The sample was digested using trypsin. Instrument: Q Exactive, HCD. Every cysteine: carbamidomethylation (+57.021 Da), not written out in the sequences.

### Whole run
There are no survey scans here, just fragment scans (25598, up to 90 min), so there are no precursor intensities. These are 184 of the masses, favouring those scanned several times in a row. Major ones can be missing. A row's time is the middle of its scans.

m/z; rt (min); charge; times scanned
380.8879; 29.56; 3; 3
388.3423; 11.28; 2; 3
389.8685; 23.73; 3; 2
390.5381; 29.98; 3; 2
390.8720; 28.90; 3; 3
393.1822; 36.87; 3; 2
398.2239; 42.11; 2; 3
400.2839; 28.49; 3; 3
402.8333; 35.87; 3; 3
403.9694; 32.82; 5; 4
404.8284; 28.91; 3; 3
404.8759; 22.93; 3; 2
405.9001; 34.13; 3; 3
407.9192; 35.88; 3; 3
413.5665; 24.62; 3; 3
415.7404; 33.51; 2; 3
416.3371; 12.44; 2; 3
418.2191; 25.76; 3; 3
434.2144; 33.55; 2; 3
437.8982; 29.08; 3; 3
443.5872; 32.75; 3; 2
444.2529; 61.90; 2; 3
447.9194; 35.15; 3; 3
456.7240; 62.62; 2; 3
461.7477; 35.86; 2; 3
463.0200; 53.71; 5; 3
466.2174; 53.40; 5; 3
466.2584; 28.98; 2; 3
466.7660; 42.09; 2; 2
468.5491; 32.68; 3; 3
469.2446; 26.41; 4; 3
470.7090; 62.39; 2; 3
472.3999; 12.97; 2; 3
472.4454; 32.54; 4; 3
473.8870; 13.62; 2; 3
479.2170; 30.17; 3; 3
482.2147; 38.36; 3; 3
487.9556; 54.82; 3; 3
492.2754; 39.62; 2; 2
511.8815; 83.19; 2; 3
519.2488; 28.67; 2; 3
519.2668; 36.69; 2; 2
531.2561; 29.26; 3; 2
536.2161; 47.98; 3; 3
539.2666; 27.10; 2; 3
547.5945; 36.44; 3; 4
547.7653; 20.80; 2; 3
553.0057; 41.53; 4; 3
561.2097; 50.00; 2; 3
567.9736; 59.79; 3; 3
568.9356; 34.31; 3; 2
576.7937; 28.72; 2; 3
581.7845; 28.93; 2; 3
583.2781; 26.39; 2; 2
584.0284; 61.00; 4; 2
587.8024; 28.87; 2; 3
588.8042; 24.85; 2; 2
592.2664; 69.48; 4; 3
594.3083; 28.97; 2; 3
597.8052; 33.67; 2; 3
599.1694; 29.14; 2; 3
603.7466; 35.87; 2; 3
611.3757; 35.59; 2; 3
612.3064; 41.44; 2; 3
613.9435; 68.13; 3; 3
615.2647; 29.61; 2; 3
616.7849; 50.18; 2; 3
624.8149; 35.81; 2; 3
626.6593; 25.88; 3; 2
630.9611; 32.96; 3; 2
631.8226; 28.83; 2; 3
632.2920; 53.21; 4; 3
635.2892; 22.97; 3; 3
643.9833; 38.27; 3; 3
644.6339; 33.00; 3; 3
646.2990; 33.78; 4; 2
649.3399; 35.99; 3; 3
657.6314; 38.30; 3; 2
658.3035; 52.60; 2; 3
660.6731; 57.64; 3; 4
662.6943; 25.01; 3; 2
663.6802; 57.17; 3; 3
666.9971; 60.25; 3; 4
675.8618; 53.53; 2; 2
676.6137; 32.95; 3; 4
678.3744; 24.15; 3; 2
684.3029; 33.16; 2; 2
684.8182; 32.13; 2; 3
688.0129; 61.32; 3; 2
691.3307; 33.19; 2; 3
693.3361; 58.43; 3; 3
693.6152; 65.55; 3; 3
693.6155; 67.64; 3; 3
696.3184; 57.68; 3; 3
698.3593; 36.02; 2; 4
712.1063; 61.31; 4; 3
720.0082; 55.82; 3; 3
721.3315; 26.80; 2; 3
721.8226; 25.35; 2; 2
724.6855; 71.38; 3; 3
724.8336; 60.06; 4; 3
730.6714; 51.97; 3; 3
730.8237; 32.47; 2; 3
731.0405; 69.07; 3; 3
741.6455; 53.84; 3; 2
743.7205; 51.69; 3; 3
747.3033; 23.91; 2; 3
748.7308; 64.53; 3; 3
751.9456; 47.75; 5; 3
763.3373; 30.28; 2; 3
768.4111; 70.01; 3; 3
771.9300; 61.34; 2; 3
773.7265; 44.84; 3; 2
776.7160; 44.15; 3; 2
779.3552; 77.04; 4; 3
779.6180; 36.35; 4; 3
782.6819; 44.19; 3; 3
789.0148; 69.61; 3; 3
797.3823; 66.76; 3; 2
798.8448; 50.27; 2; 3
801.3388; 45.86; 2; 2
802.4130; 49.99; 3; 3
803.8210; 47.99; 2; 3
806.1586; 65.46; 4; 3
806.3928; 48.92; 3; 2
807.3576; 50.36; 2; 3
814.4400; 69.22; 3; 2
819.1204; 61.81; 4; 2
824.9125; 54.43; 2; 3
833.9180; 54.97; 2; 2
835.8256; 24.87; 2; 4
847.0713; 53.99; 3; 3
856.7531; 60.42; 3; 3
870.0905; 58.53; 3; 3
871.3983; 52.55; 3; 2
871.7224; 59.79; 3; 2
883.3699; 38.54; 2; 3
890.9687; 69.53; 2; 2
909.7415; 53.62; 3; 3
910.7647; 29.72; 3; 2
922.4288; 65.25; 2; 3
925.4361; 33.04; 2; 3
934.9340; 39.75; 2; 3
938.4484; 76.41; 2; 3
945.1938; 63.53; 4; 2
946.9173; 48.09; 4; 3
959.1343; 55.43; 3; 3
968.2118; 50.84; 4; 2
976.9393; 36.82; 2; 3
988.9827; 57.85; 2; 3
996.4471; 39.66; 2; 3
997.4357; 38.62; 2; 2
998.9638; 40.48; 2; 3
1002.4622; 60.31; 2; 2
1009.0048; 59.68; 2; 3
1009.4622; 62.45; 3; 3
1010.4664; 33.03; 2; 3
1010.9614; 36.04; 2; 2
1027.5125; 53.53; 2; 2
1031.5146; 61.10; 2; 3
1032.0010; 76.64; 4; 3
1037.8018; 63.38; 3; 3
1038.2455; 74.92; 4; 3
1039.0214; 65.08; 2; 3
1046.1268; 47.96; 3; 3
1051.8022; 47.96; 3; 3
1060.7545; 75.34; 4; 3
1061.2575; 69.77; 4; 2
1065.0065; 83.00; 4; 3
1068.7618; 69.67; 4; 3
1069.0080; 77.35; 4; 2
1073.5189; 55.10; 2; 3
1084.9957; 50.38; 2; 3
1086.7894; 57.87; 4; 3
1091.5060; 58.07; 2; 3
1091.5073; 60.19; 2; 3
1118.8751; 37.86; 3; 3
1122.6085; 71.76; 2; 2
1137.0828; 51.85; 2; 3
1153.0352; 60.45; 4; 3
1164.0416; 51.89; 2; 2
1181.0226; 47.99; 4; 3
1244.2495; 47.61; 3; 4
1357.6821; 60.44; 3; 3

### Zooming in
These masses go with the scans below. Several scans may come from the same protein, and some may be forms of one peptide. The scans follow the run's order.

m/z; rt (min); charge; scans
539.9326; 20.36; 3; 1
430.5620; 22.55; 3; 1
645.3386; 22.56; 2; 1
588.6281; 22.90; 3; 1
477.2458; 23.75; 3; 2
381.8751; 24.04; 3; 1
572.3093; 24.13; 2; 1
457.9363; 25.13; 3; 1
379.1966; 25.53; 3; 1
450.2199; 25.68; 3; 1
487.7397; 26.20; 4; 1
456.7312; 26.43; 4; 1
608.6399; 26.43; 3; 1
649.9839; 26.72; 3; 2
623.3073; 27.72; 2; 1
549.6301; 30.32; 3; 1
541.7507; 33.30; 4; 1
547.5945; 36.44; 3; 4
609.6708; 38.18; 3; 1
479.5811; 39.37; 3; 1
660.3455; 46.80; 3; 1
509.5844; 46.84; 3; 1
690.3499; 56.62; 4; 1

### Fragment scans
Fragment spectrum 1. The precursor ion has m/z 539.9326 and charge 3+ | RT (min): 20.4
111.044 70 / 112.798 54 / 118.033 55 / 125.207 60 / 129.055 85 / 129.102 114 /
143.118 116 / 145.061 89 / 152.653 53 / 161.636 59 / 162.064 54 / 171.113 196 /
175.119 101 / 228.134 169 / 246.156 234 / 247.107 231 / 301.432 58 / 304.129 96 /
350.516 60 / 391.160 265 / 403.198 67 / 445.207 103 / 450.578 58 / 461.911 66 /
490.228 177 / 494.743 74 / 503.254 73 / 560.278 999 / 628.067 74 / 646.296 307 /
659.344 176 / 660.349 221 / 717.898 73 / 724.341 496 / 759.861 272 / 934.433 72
Fragment annotation:
143.118	a2
171.113	b2
175.119	y1
228.134	b3
494.743	y9^2
646.296	y12^2
724.341	y14^2
759.861	y15^2
Possible sequences: {"VAGVSSESEGAEPSRR": "90%"}

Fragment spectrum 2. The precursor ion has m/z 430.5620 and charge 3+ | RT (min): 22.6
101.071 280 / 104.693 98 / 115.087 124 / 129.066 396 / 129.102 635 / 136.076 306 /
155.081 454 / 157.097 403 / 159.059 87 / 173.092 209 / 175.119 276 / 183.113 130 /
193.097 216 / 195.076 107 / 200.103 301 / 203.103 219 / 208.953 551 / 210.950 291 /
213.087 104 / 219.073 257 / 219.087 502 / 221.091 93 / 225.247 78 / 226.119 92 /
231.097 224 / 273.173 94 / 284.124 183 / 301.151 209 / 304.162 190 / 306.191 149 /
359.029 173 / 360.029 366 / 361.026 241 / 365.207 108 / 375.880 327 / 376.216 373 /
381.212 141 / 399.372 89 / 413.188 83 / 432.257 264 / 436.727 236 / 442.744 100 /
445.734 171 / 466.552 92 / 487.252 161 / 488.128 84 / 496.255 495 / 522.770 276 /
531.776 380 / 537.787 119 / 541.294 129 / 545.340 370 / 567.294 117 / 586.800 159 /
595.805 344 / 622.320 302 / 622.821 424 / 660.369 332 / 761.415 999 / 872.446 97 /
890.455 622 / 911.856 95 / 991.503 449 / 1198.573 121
Fragment annotation:
101.071	int. GA-28
129.066	int. GA
129.102	a2
155.081	int. AT-18
157.097	b2
173.092	int. AT
175.119	y1
200.103	int. GAA
203.103	int. TE-28
213.087	int. TE-18
231.097	int. TE
273.173	y4^2
301.151	int. GAAT
304.162	y2
381.212	y6^2
432.257	y3
436.727	y7-18^2
445.734	y7^2
487.252	y8-18^2
496.255	y8^2
522.770	y9-18^2
531.776	y9^2
545.340	y4
567.294	y10^2
586.800	y11-18^2
595.805	y11^2
660.369	y5
761.415	y6
872.446	y7-18
890.455	y7
991.503	y8
Possible sequences: {"VGAATETDLKER": "99%"}

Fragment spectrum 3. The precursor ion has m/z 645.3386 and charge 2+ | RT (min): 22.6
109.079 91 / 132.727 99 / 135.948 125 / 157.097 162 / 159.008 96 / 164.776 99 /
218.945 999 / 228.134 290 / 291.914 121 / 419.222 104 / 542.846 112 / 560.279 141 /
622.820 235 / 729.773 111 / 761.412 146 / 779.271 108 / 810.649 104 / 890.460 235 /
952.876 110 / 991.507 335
The same neutral mass as scan 2, at another charge and at about the same time. Shared peaks include scan 2's b2, y6, y7 and y8.
Fragment annotation:
157.097	b2
228.134	b3
761.412	y6
890.460	y7
991.507	y8
Possible sequences: {"VGAATETDLKER": "90%"}

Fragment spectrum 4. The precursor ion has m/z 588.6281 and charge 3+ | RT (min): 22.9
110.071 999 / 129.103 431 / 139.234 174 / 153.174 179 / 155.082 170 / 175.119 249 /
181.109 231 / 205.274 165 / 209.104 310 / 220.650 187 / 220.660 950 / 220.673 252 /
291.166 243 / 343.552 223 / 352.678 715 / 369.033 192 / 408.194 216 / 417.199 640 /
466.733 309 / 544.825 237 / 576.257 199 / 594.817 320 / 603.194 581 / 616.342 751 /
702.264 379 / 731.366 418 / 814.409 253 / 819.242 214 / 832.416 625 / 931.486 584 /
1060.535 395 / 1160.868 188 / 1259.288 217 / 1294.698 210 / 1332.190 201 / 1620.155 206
Fragment annotation:
110.071	imm(H)
175.119	y1
181.109	a2
209.104	b2
352.678	b6^2
408.194	b7-18^2
417.199	b7^2
466.733	b8^2
576.257	b5
594.817	y11^2
616.342	y6
731.366	y7
814.409	y8-18
832.416	y8
931.486	y9
1060.535	y10
Possible sequences: {"HAETHKEVTDGAEALR": "99%"}

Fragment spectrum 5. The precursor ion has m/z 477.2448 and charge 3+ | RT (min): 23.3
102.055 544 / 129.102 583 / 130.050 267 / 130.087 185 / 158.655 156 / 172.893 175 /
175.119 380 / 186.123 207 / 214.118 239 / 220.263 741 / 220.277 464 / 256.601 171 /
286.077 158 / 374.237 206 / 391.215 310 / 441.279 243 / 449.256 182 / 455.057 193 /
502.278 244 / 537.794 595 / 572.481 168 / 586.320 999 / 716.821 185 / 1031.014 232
Fragment annotation:
102.055	a1
130.050	b1
175.119	y1
391.215	y10^3
502.278	y8^2
537.794	y9^2
586.320	y10^2
Possible sequences: {"(ac)-SEPANERPGFKR": "90%"}

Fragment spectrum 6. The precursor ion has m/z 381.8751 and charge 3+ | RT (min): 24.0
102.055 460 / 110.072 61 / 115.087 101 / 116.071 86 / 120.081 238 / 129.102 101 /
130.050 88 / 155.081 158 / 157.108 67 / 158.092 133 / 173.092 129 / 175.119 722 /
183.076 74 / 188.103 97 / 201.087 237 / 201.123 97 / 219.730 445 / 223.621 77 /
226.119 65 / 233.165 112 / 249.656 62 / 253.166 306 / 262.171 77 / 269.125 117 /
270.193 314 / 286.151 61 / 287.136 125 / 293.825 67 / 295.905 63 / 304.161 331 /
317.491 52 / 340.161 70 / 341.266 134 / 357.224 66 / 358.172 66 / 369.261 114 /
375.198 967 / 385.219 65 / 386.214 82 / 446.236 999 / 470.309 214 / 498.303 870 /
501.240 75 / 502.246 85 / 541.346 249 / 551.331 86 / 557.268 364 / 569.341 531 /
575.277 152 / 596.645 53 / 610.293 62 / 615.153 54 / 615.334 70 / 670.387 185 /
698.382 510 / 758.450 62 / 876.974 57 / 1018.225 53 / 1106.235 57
Fragment annotation:
102.055	imm(E)
157.108	y1-18
158.092	y1-17
173.092	int. EA-28
175.119	y1
183.076	int. EA-18
188.103	y3^2
201.087	int. EA
223.621	y4^2
249.656	b4^2
253.166	b2-17
270.193	b2
286.151	y2-18
287.136	y2-17
304.161	y2
341.266	a3
358.172	y3-17
369.261	b3
375.198	y3
385.219	int. RVE
446.236	y4
470.309	a4
498.303	b4
541.346	a5
551.331	b5-18
557.268	y5-18
569.341	b5
575.277	y5
670.387	a6
698.382	b6
Possible sequences: {"LRVEAEAAER": "99%"}

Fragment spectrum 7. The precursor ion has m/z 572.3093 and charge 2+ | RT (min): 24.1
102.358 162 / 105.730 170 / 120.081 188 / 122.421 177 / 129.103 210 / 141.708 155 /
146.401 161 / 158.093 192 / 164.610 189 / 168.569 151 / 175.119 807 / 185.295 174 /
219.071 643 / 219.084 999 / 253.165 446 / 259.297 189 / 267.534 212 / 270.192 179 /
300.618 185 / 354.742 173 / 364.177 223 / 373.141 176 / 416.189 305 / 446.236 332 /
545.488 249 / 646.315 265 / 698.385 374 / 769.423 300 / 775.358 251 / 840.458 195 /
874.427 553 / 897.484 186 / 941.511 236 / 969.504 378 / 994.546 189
Same neutral mass as scan 6, at another charge and at about the same time. The peaks in common include that scan's b2, b6, y1 and y4.
Fragment annotation:
158.093	y1-17
175.119	y1
253.165	b2-17
270.192	b2
446.236	y4
646.315	y6
698.385	b6
769.423	b7
775.358	y7
840.458	b8
874.427	y8
941.511	a9
969.504	b9
Possible sequences: {"LRVEAEAAER": "99%"}

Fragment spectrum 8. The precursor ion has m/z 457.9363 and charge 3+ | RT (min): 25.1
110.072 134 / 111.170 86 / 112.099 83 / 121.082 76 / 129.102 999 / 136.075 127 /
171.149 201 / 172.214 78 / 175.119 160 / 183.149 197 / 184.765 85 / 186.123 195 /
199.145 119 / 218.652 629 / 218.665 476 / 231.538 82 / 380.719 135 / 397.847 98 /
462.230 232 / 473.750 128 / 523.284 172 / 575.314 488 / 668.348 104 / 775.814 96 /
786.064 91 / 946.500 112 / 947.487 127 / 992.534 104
Fragment annotation:
175.119	y1
380.719	y7^2
462.230	y4
473.750	y9^2
523.284	y10^2
575.314	y5
946.500	y9
Possible sequences: {"KVVVADGKITGER": "99%"}

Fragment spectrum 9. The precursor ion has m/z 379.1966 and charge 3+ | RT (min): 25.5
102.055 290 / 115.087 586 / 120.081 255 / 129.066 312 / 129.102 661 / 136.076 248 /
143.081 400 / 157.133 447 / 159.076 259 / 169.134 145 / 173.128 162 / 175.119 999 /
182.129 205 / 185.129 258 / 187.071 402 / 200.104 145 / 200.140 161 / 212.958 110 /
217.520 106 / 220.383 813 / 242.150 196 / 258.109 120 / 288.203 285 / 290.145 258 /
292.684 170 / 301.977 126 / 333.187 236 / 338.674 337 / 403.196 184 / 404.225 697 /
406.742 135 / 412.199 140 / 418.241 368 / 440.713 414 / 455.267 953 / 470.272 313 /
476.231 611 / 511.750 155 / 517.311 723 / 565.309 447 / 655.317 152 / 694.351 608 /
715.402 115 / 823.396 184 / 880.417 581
Fragment annotation:
102.055	imm(E)
115.087	int. AA-28
120.081	imm(F)
129.066	int. AG
143.081	int. AA
157.133	a2
159.076	int. GE-28
175.119	y1
185.129	b2
187.071	int. GE
200.104	int. AAG
258.109	int. AGE
290.145	y2
338.674	y5-18^2
403.196	y6-18^2
412.199	y6^2
418.241	y3
440.713	y7^2
476.231	y8^2
511.750	y9^2
565.309	y4
694.351	y5
823.396	y6
880.417	y7
Possible sequences: {"IAAGEEFKDR": "99%"}

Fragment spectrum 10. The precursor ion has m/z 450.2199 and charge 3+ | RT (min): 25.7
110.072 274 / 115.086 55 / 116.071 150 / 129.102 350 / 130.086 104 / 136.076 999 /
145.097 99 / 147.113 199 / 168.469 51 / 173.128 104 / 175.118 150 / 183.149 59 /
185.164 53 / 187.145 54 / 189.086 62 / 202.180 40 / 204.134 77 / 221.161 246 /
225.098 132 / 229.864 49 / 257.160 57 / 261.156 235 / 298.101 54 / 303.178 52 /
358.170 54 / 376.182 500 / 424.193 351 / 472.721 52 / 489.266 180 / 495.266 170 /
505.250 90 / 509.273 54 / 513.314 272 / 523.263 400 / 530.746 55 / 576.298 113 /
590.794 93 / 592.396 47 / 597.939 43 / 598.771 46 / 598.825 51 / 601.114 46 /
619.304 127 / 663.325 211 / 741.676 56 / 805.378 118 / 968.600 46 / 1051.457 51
Fragment annotation:
110.072	imm(H)
129.102	y1-18
130.086	y1-17
136.076	imm(Y)
147.113	y1
204.134	y2
225.098	b2
261.156	y3
358.170	y4-18
376.182	y4
424.193	b5
489.266	y5
495.266	a6
505.250	b6-18
523.263	b6
576.298	y6
663.325	y7
Possible sequences: {"HSAAGVYSSIN(deam)GGK": "99%"}

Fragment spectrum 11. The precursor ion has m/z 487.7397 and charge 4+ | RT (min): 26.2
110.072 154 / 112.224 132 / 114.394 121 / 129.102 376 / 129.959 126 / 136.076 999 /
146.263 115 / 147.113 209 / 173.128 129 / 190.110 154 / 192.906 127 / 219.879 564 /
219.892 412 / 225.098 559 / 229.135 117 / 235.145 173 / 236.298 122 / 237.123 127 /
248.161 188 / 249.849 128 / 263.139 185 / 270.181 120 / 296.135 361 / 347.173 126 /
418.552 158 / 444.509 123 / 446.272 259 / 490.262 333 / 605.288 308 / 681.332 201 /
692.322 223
Fragment annotation:
110.072	imm(H)
129.102	y1-18
136.076	imm(Y)
147.113	y1
225.098	b2
237.123	y5-17^2
248.161	y2
296.135	b3
347.173	b7^2
490.262	y5
605.288	y6
692.322	y7
Possible sequences: {"SHAPGDKVSITYSDGGQTK": "90%"}

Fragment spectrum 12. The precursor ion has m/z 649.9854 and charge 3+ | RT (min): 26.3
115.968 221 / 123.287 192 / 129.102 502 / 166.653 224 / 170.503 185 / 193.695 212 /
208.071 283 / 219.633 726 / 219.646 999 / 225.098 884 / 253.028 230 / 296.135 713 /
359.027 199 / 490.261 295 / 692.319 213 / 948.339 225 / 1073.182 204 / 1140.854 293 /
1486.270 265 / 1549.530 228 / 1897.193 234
The same neutral mass as scan 11, at another charge and at about the same time. Shared peaks include that scan's b2, b3, y5 and y7.
Fragment annotation:
129.102	y1-18
225.098	b2
296.135	b3
490.261	y5
692.319	y7
Possible sequences: {"SHAPGDKVSITYSDGGQTK": "60%"}

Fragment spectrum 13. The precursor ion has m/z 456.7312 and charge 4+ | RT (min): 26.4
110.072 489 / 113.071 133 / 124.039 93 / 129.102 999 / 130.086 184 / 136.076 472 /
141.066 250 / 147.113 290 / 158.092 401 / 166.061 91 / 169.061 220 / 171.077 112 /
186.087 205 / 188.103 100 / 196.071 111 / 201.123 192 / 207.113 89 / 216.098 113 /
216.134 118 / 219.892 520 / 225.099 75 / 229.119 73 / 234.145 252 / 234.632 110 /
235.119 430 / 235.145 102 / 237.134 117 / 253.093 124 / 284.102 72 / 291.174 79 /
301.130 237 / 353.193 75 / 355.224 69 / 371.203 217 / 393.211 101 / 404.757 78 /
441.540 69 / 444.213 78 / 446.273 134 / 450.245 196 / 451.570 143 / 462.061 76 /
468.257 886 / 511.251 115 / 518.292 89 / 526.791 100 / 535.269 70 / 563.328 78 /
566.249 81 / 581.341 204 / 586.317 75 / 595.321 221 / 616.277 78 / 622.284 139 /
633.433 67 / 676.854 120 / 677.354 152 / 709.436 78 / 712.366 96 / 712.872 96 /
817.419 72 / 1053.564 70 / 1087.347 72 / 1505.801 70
Fragment annotation:
110.072	imm(H)
129.102	y1-18
130.086	y1-17
136.076	imm(Y)
147.113	y1
158.092	a2
169.061	b2-17
186.087	b2
188.103	int. NT-28
201.123	int. EV-28
216.098	int. NT
216.134	y2-18
225.099	int. HS
229.119	int. EV
234.145	y2
234.632	y4^2
235.119	int. PH
253.093	int. HD
291.174	y5^2
301.130	int. YH
353.193	y3-18
355.224	y6^2
371.203	y3
404.757	y7^2
450.245	y4-18
451.570	y11^3
468.257	y4
526.791	y9^2
563.328	y5-18
581.341	y5
586.317	y10-18^2
595.321	y10^2
622.284	b11^2
676.854	y11^2
677.354	y11^2 isotope
709.436	y6
712.366	y12^2
712.872	y12^2 isotope
Possible sequences: {"NANTAYHDEVKLPHSK": "99%"}

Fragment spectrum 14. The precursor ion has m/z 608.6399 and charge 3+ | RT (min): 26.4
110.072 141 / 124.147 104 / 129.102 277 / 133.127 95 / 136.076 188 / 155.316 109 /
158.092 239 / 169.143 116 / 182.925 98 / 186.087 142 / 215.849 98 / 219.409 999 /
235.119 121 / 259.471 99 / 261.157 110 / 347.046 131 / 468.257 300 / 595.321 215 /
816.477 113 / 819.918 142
Same neutral mass as scan 13, in a different charge state and at about the same time. Shared peaks include that scan's b2, y4 and y10^2.
Fragment annotation:
110.072	imm(H)
129.102	y1-18
136.076	imm(Y)
158.092	a2
186.087	b2
468.257	y4
595.321	y10^2
819.918	y14^2
Possible sequences: {"NANTAYHDEVKLPHSK": "60%"}

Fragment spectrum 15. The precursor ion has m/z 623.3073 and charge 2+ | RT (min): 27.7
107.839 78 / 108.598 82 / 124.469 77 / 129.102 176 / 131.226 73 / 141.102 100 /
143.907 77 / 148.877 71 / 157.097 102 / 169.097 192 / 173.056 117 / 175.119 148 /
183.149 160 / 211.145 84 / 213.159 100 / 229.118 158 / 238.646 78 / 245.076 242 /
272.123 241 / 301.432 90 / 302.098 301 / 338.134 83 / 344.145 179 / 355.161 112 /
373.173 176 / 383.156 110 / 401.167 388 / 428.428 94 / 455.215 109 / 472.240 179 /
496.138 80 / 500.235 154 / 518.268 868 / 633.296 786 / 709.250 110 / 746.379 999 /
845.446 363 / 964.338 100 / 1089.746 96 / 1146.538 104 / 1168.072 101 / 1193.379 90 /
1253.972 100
Fragment annotation:
129.102	a2
157.097	b2
173.056	int. GD
175.119	y1
213.159	int. VI
229.118	int. EV
245.076	int. DE
272.123	b3
302.098	int. GDE
344.145	int. DEV
373.173	a4
383.156	b4-18
401.167	b4
472.240	a5
500.235	b5
518.268	y6
633.296	y7
746.379	y8
845.446	y9
1146.538	y12
Possible sequences: {"VGDEVIDGSAAGR": "99%"}

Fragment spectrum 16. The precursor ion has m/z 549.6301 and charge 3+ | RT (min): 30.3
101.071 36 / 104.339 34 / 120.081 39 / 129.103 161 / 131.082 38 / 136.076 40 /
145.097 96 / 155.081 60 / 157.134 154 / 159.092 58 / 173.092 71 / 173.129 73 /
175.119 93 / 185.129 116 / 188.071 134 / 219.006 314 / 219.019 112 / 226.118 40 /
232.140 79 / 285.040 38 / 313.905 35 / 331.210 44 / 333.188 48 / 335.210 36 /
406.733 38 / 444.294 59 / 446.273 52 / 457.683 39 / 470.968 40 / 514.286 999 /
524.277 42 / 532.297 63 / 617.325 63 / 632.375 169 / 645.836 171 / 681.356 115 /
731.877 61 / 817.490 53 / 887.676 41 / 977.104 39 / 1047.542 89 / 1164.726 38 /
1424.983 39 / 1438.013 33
Fragment annotation:
157.134	a2
175.119	y1
185.129	b2
232.140	y2
331.210	y3
444.294	y4
524.277	y10^2
617.325	y12^2
632.375	y6
645.836	y13^2
681.356	y14^2
731.877	y15^2
817.490	y8
1047.542	y10
Possible sequences: {"LATAGSVDDGKSTLVGR": "99%"}

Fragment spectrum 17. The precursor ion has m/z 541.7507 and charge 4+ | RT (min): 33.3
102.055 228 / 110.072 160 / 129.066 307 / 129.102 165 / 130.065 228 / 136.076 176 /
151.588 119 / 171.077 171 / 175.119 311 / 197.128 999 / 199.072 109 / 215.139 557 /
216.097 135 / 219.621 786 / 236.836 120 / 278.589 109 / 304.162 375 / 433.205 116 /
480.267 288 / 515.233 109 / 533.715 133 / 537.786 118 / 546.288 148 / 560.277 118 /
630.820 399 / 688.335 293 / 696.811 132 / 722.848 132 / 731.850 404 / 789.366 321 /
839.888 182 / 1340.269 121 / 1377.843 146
Fragment annotation:
102.055	a1
175.119	y1
215.139	a2
216.097	int. NT
304.162	y2
433.205	y3
480.267	y7^2
537.786	y8^2
546.288	y4
630.820	y9^2
688.335	y10^2
722.848	y11-18^2
731.850	y11^2
789.366	y12^2
839.888	y13^2
Possible sequences: {"EIENTDSDWDREKLEER": "99%"}

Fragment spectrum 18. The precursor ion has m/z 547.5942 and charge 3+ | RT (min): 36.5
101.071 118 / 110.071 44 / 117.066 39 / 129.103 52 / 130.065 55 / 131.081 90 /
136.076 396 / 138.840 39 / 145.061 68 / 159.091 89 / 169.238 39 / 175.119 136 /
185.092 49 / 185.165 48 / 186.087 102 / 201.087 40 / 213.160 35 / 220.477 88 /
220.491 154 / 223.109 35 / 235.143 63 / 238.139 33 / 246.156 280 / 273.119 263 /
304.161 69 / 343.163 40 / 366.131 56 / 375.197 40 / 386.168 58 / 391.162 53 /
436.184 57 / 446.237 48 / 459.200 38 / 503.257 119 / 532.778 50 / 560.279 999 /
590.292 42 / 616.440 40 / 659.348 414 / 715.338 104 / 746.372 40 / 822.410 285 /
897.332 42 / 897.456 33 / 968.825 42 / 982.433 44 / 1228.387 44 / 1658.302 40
Fragment annotation:
101.071	imm(Q)
136.076	imm(Y)
175.119	y1
273.119	y2-17
386.168	int. AAQD
560.279	y5
659.348	y6
822.410	y7
982.433	b9
Possible sequences: {"KAGTMSDQYVAAQDR": "90%"}

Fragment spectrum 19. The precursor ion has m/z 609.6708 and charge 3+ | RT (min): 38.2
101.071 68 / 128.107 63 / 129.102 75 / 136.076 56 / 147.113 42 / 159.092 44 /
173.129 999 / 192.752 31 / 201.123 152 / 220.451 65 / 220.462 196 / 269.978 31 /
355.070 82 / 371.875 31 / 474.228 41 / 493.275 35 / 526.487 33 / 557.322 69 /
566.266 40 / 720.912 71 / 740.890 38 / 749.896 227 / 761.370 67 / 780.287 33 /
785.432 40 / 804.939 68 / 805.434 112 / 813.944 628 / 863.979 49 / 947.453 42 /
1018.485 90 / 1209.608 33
Fragment annotation:
129.102	y1-18
147.113	y1
173.129	a2
201.123	b2
557.322	y9^2
720.912	y12^2
785.432	y13^2
804.939	y14-18^2
805.434	y14-17^2
813.944	y14^2
Possible sequences: {"TVGEVLDRTPDRLVEK": "90%"}

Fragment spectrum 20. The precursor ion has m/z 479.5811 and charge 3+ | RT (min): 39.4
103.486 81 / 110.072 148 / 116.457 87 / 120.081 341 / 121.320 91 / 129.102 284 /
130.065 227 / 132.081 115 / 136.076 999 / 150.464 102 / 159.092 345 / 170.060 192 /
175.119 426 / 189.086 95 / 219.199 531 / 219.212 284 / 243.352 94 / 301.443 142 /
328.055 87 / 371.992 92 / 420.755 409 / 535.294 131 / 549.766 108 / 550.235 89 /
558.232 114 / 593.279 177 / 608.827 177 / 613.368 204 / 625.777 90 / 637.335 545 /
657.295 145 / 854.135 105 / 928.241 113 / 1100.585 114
Fragment annotation:
120.081	imm(F)
136.076	imm(Y)
175.119	y1
420.755	y7^2
535.294	y9^2
608.827	y10^2
613.368	y5
637.335	y11^2
Possible sequences: {"YGFNDARPVLER": "99%"}

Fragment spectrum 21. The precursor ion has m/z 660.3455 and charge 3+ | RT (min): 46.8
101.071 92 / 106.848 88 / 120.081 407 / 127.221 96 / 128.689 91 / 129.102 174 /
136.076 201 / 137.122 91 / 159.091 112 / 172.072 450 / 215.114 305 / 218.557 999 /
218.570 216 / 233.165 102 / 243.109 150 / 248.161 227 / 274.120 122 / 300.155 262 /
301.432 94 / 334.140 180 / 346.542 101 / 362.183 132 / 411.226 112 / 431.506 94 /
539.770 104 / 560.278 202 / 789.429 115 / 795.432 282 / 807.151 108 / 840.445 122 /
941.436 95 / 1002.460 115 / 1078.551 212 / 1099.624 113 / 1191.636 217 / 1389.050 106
Fragment annotation:
120.081	imm(F)
129.102	y1-18
136.076	imm(Y)
172.072	b3
215.114	a4
243.109	b4
248.161	y2
300.155	int. GEL
334.140	int. FGE
411.226	y3
795.432	y14^2
840.445	y7
1078.551	y9
1191.636	y10
Possible sequences: {"GGGAFGELVITHDVSKYTK": "90%"}

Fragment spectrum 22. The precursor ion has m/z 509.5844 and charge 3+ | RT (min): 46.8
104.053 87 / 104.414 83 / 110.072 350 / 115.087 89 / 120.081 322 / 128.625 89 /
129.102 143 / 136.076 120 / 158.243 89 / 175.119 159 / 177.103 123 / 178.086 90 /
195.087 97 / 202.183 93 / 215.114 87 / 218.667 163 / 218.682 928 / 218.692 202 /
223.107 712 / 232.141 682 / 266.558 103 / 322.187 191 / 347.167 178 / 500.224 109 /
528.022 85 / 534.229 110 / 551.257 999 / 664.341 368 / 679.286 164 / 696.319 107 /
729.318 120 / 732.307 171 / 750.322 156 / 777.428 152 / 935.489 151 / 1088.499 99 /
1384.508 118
Fragment annotation:
110.072	imm(H)
120.081	imm(F)
136.076	imm(Y)
175.119	y1
195.087	int. GH
215.114	y2-17
223.107	a2
232.141	y2
347.167	y3
534.229	y5-17
551.257	y5
664.341	y6
679.286	b6
732.307	b7-18
750.322	b7
777.428	y7
935.489	y9
Possible sequences: {"SYFGHSAIIGFDGR": "99%"}

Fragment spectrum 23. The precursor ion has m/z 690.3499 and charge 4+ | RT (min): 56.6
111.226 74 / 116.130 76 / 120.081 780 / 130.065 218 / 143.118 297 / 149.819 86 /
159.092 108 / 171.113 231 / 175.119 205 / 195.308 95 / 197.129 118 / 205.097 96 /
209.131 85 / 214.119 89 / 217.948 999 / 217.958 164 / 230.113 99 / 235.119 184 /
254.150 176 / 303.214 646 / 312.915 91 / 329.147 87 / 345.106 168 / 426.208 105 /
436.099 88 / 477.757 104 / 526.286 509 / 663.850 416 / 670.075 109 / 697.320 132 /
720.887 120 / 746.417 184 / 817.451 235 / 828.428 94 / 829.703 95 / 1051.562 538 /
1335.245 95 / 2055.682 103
Fragment annotation:
120.081	imm(F)
143.118	a2
171.113	b2
175.119	y1
205.097	int. GF
214.119	int. NV
235.119	int. PH
254.150	b3-18
303.214	y2
329.147	int. DNV
345.106	int. DDN
477.757	y9^2
526.286	y10^2
663.850	y13^2
697.320	b7-18
746.417	y7
817.451	y8
828.428	y16^2
1051.562	y10
Possible sequences: {"GLTVDDNVAAFSELGFAPHAAGLSDKR": "90%"}

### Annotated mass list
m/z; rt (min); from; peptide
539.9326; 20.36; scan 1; VAGVSSESEGAEPSRR
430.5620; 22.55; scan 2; VGAATETDLKER
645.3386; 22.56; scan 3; VGAATETDLKER
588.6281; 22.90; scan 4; HAETHKEVTDGAEALR
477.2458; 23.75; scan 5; (ac)-SEPANERPGFKR
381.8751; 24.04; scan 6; LRVEAEAAER
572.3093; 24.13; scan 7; LRVEAEAAER
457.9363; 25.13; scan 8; KVVVADGKITGER
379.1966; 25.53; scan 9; IAAGEEFKDR
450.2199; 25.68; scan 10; HSAAGVYSSIN(deam)GGK
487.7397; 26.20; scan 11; SHAPGDKVSITYSDGGQTK
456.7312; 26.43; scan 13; NANTAYHDEVKLPHSK
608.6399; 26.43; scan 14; NANTAYHDEVKLPHSK (uncertain)
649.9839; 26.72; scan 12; SHAPGDKVSITYSDGGQTK (uncertain)
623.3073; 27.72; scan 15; VGDEVIDGSAAGR
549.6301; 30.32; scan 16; LATAGSVDDGKSTLVGR
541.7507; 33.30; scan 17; EIENTDSDWDREKLEER
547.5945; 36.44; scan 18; KAGTMSDQYVAAQDR
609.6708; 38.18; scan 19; TVGEVLDRTPDRLVEK
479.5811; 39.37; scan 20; YGFNDARPVLER
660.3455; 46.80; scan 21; GGGAFGELVITHDVSKYTK
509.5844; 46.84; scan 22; SYFGHSAIIGFDGR
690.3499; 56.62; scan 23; GLTVDDNVAAFSELGFAPHAAGLSDKR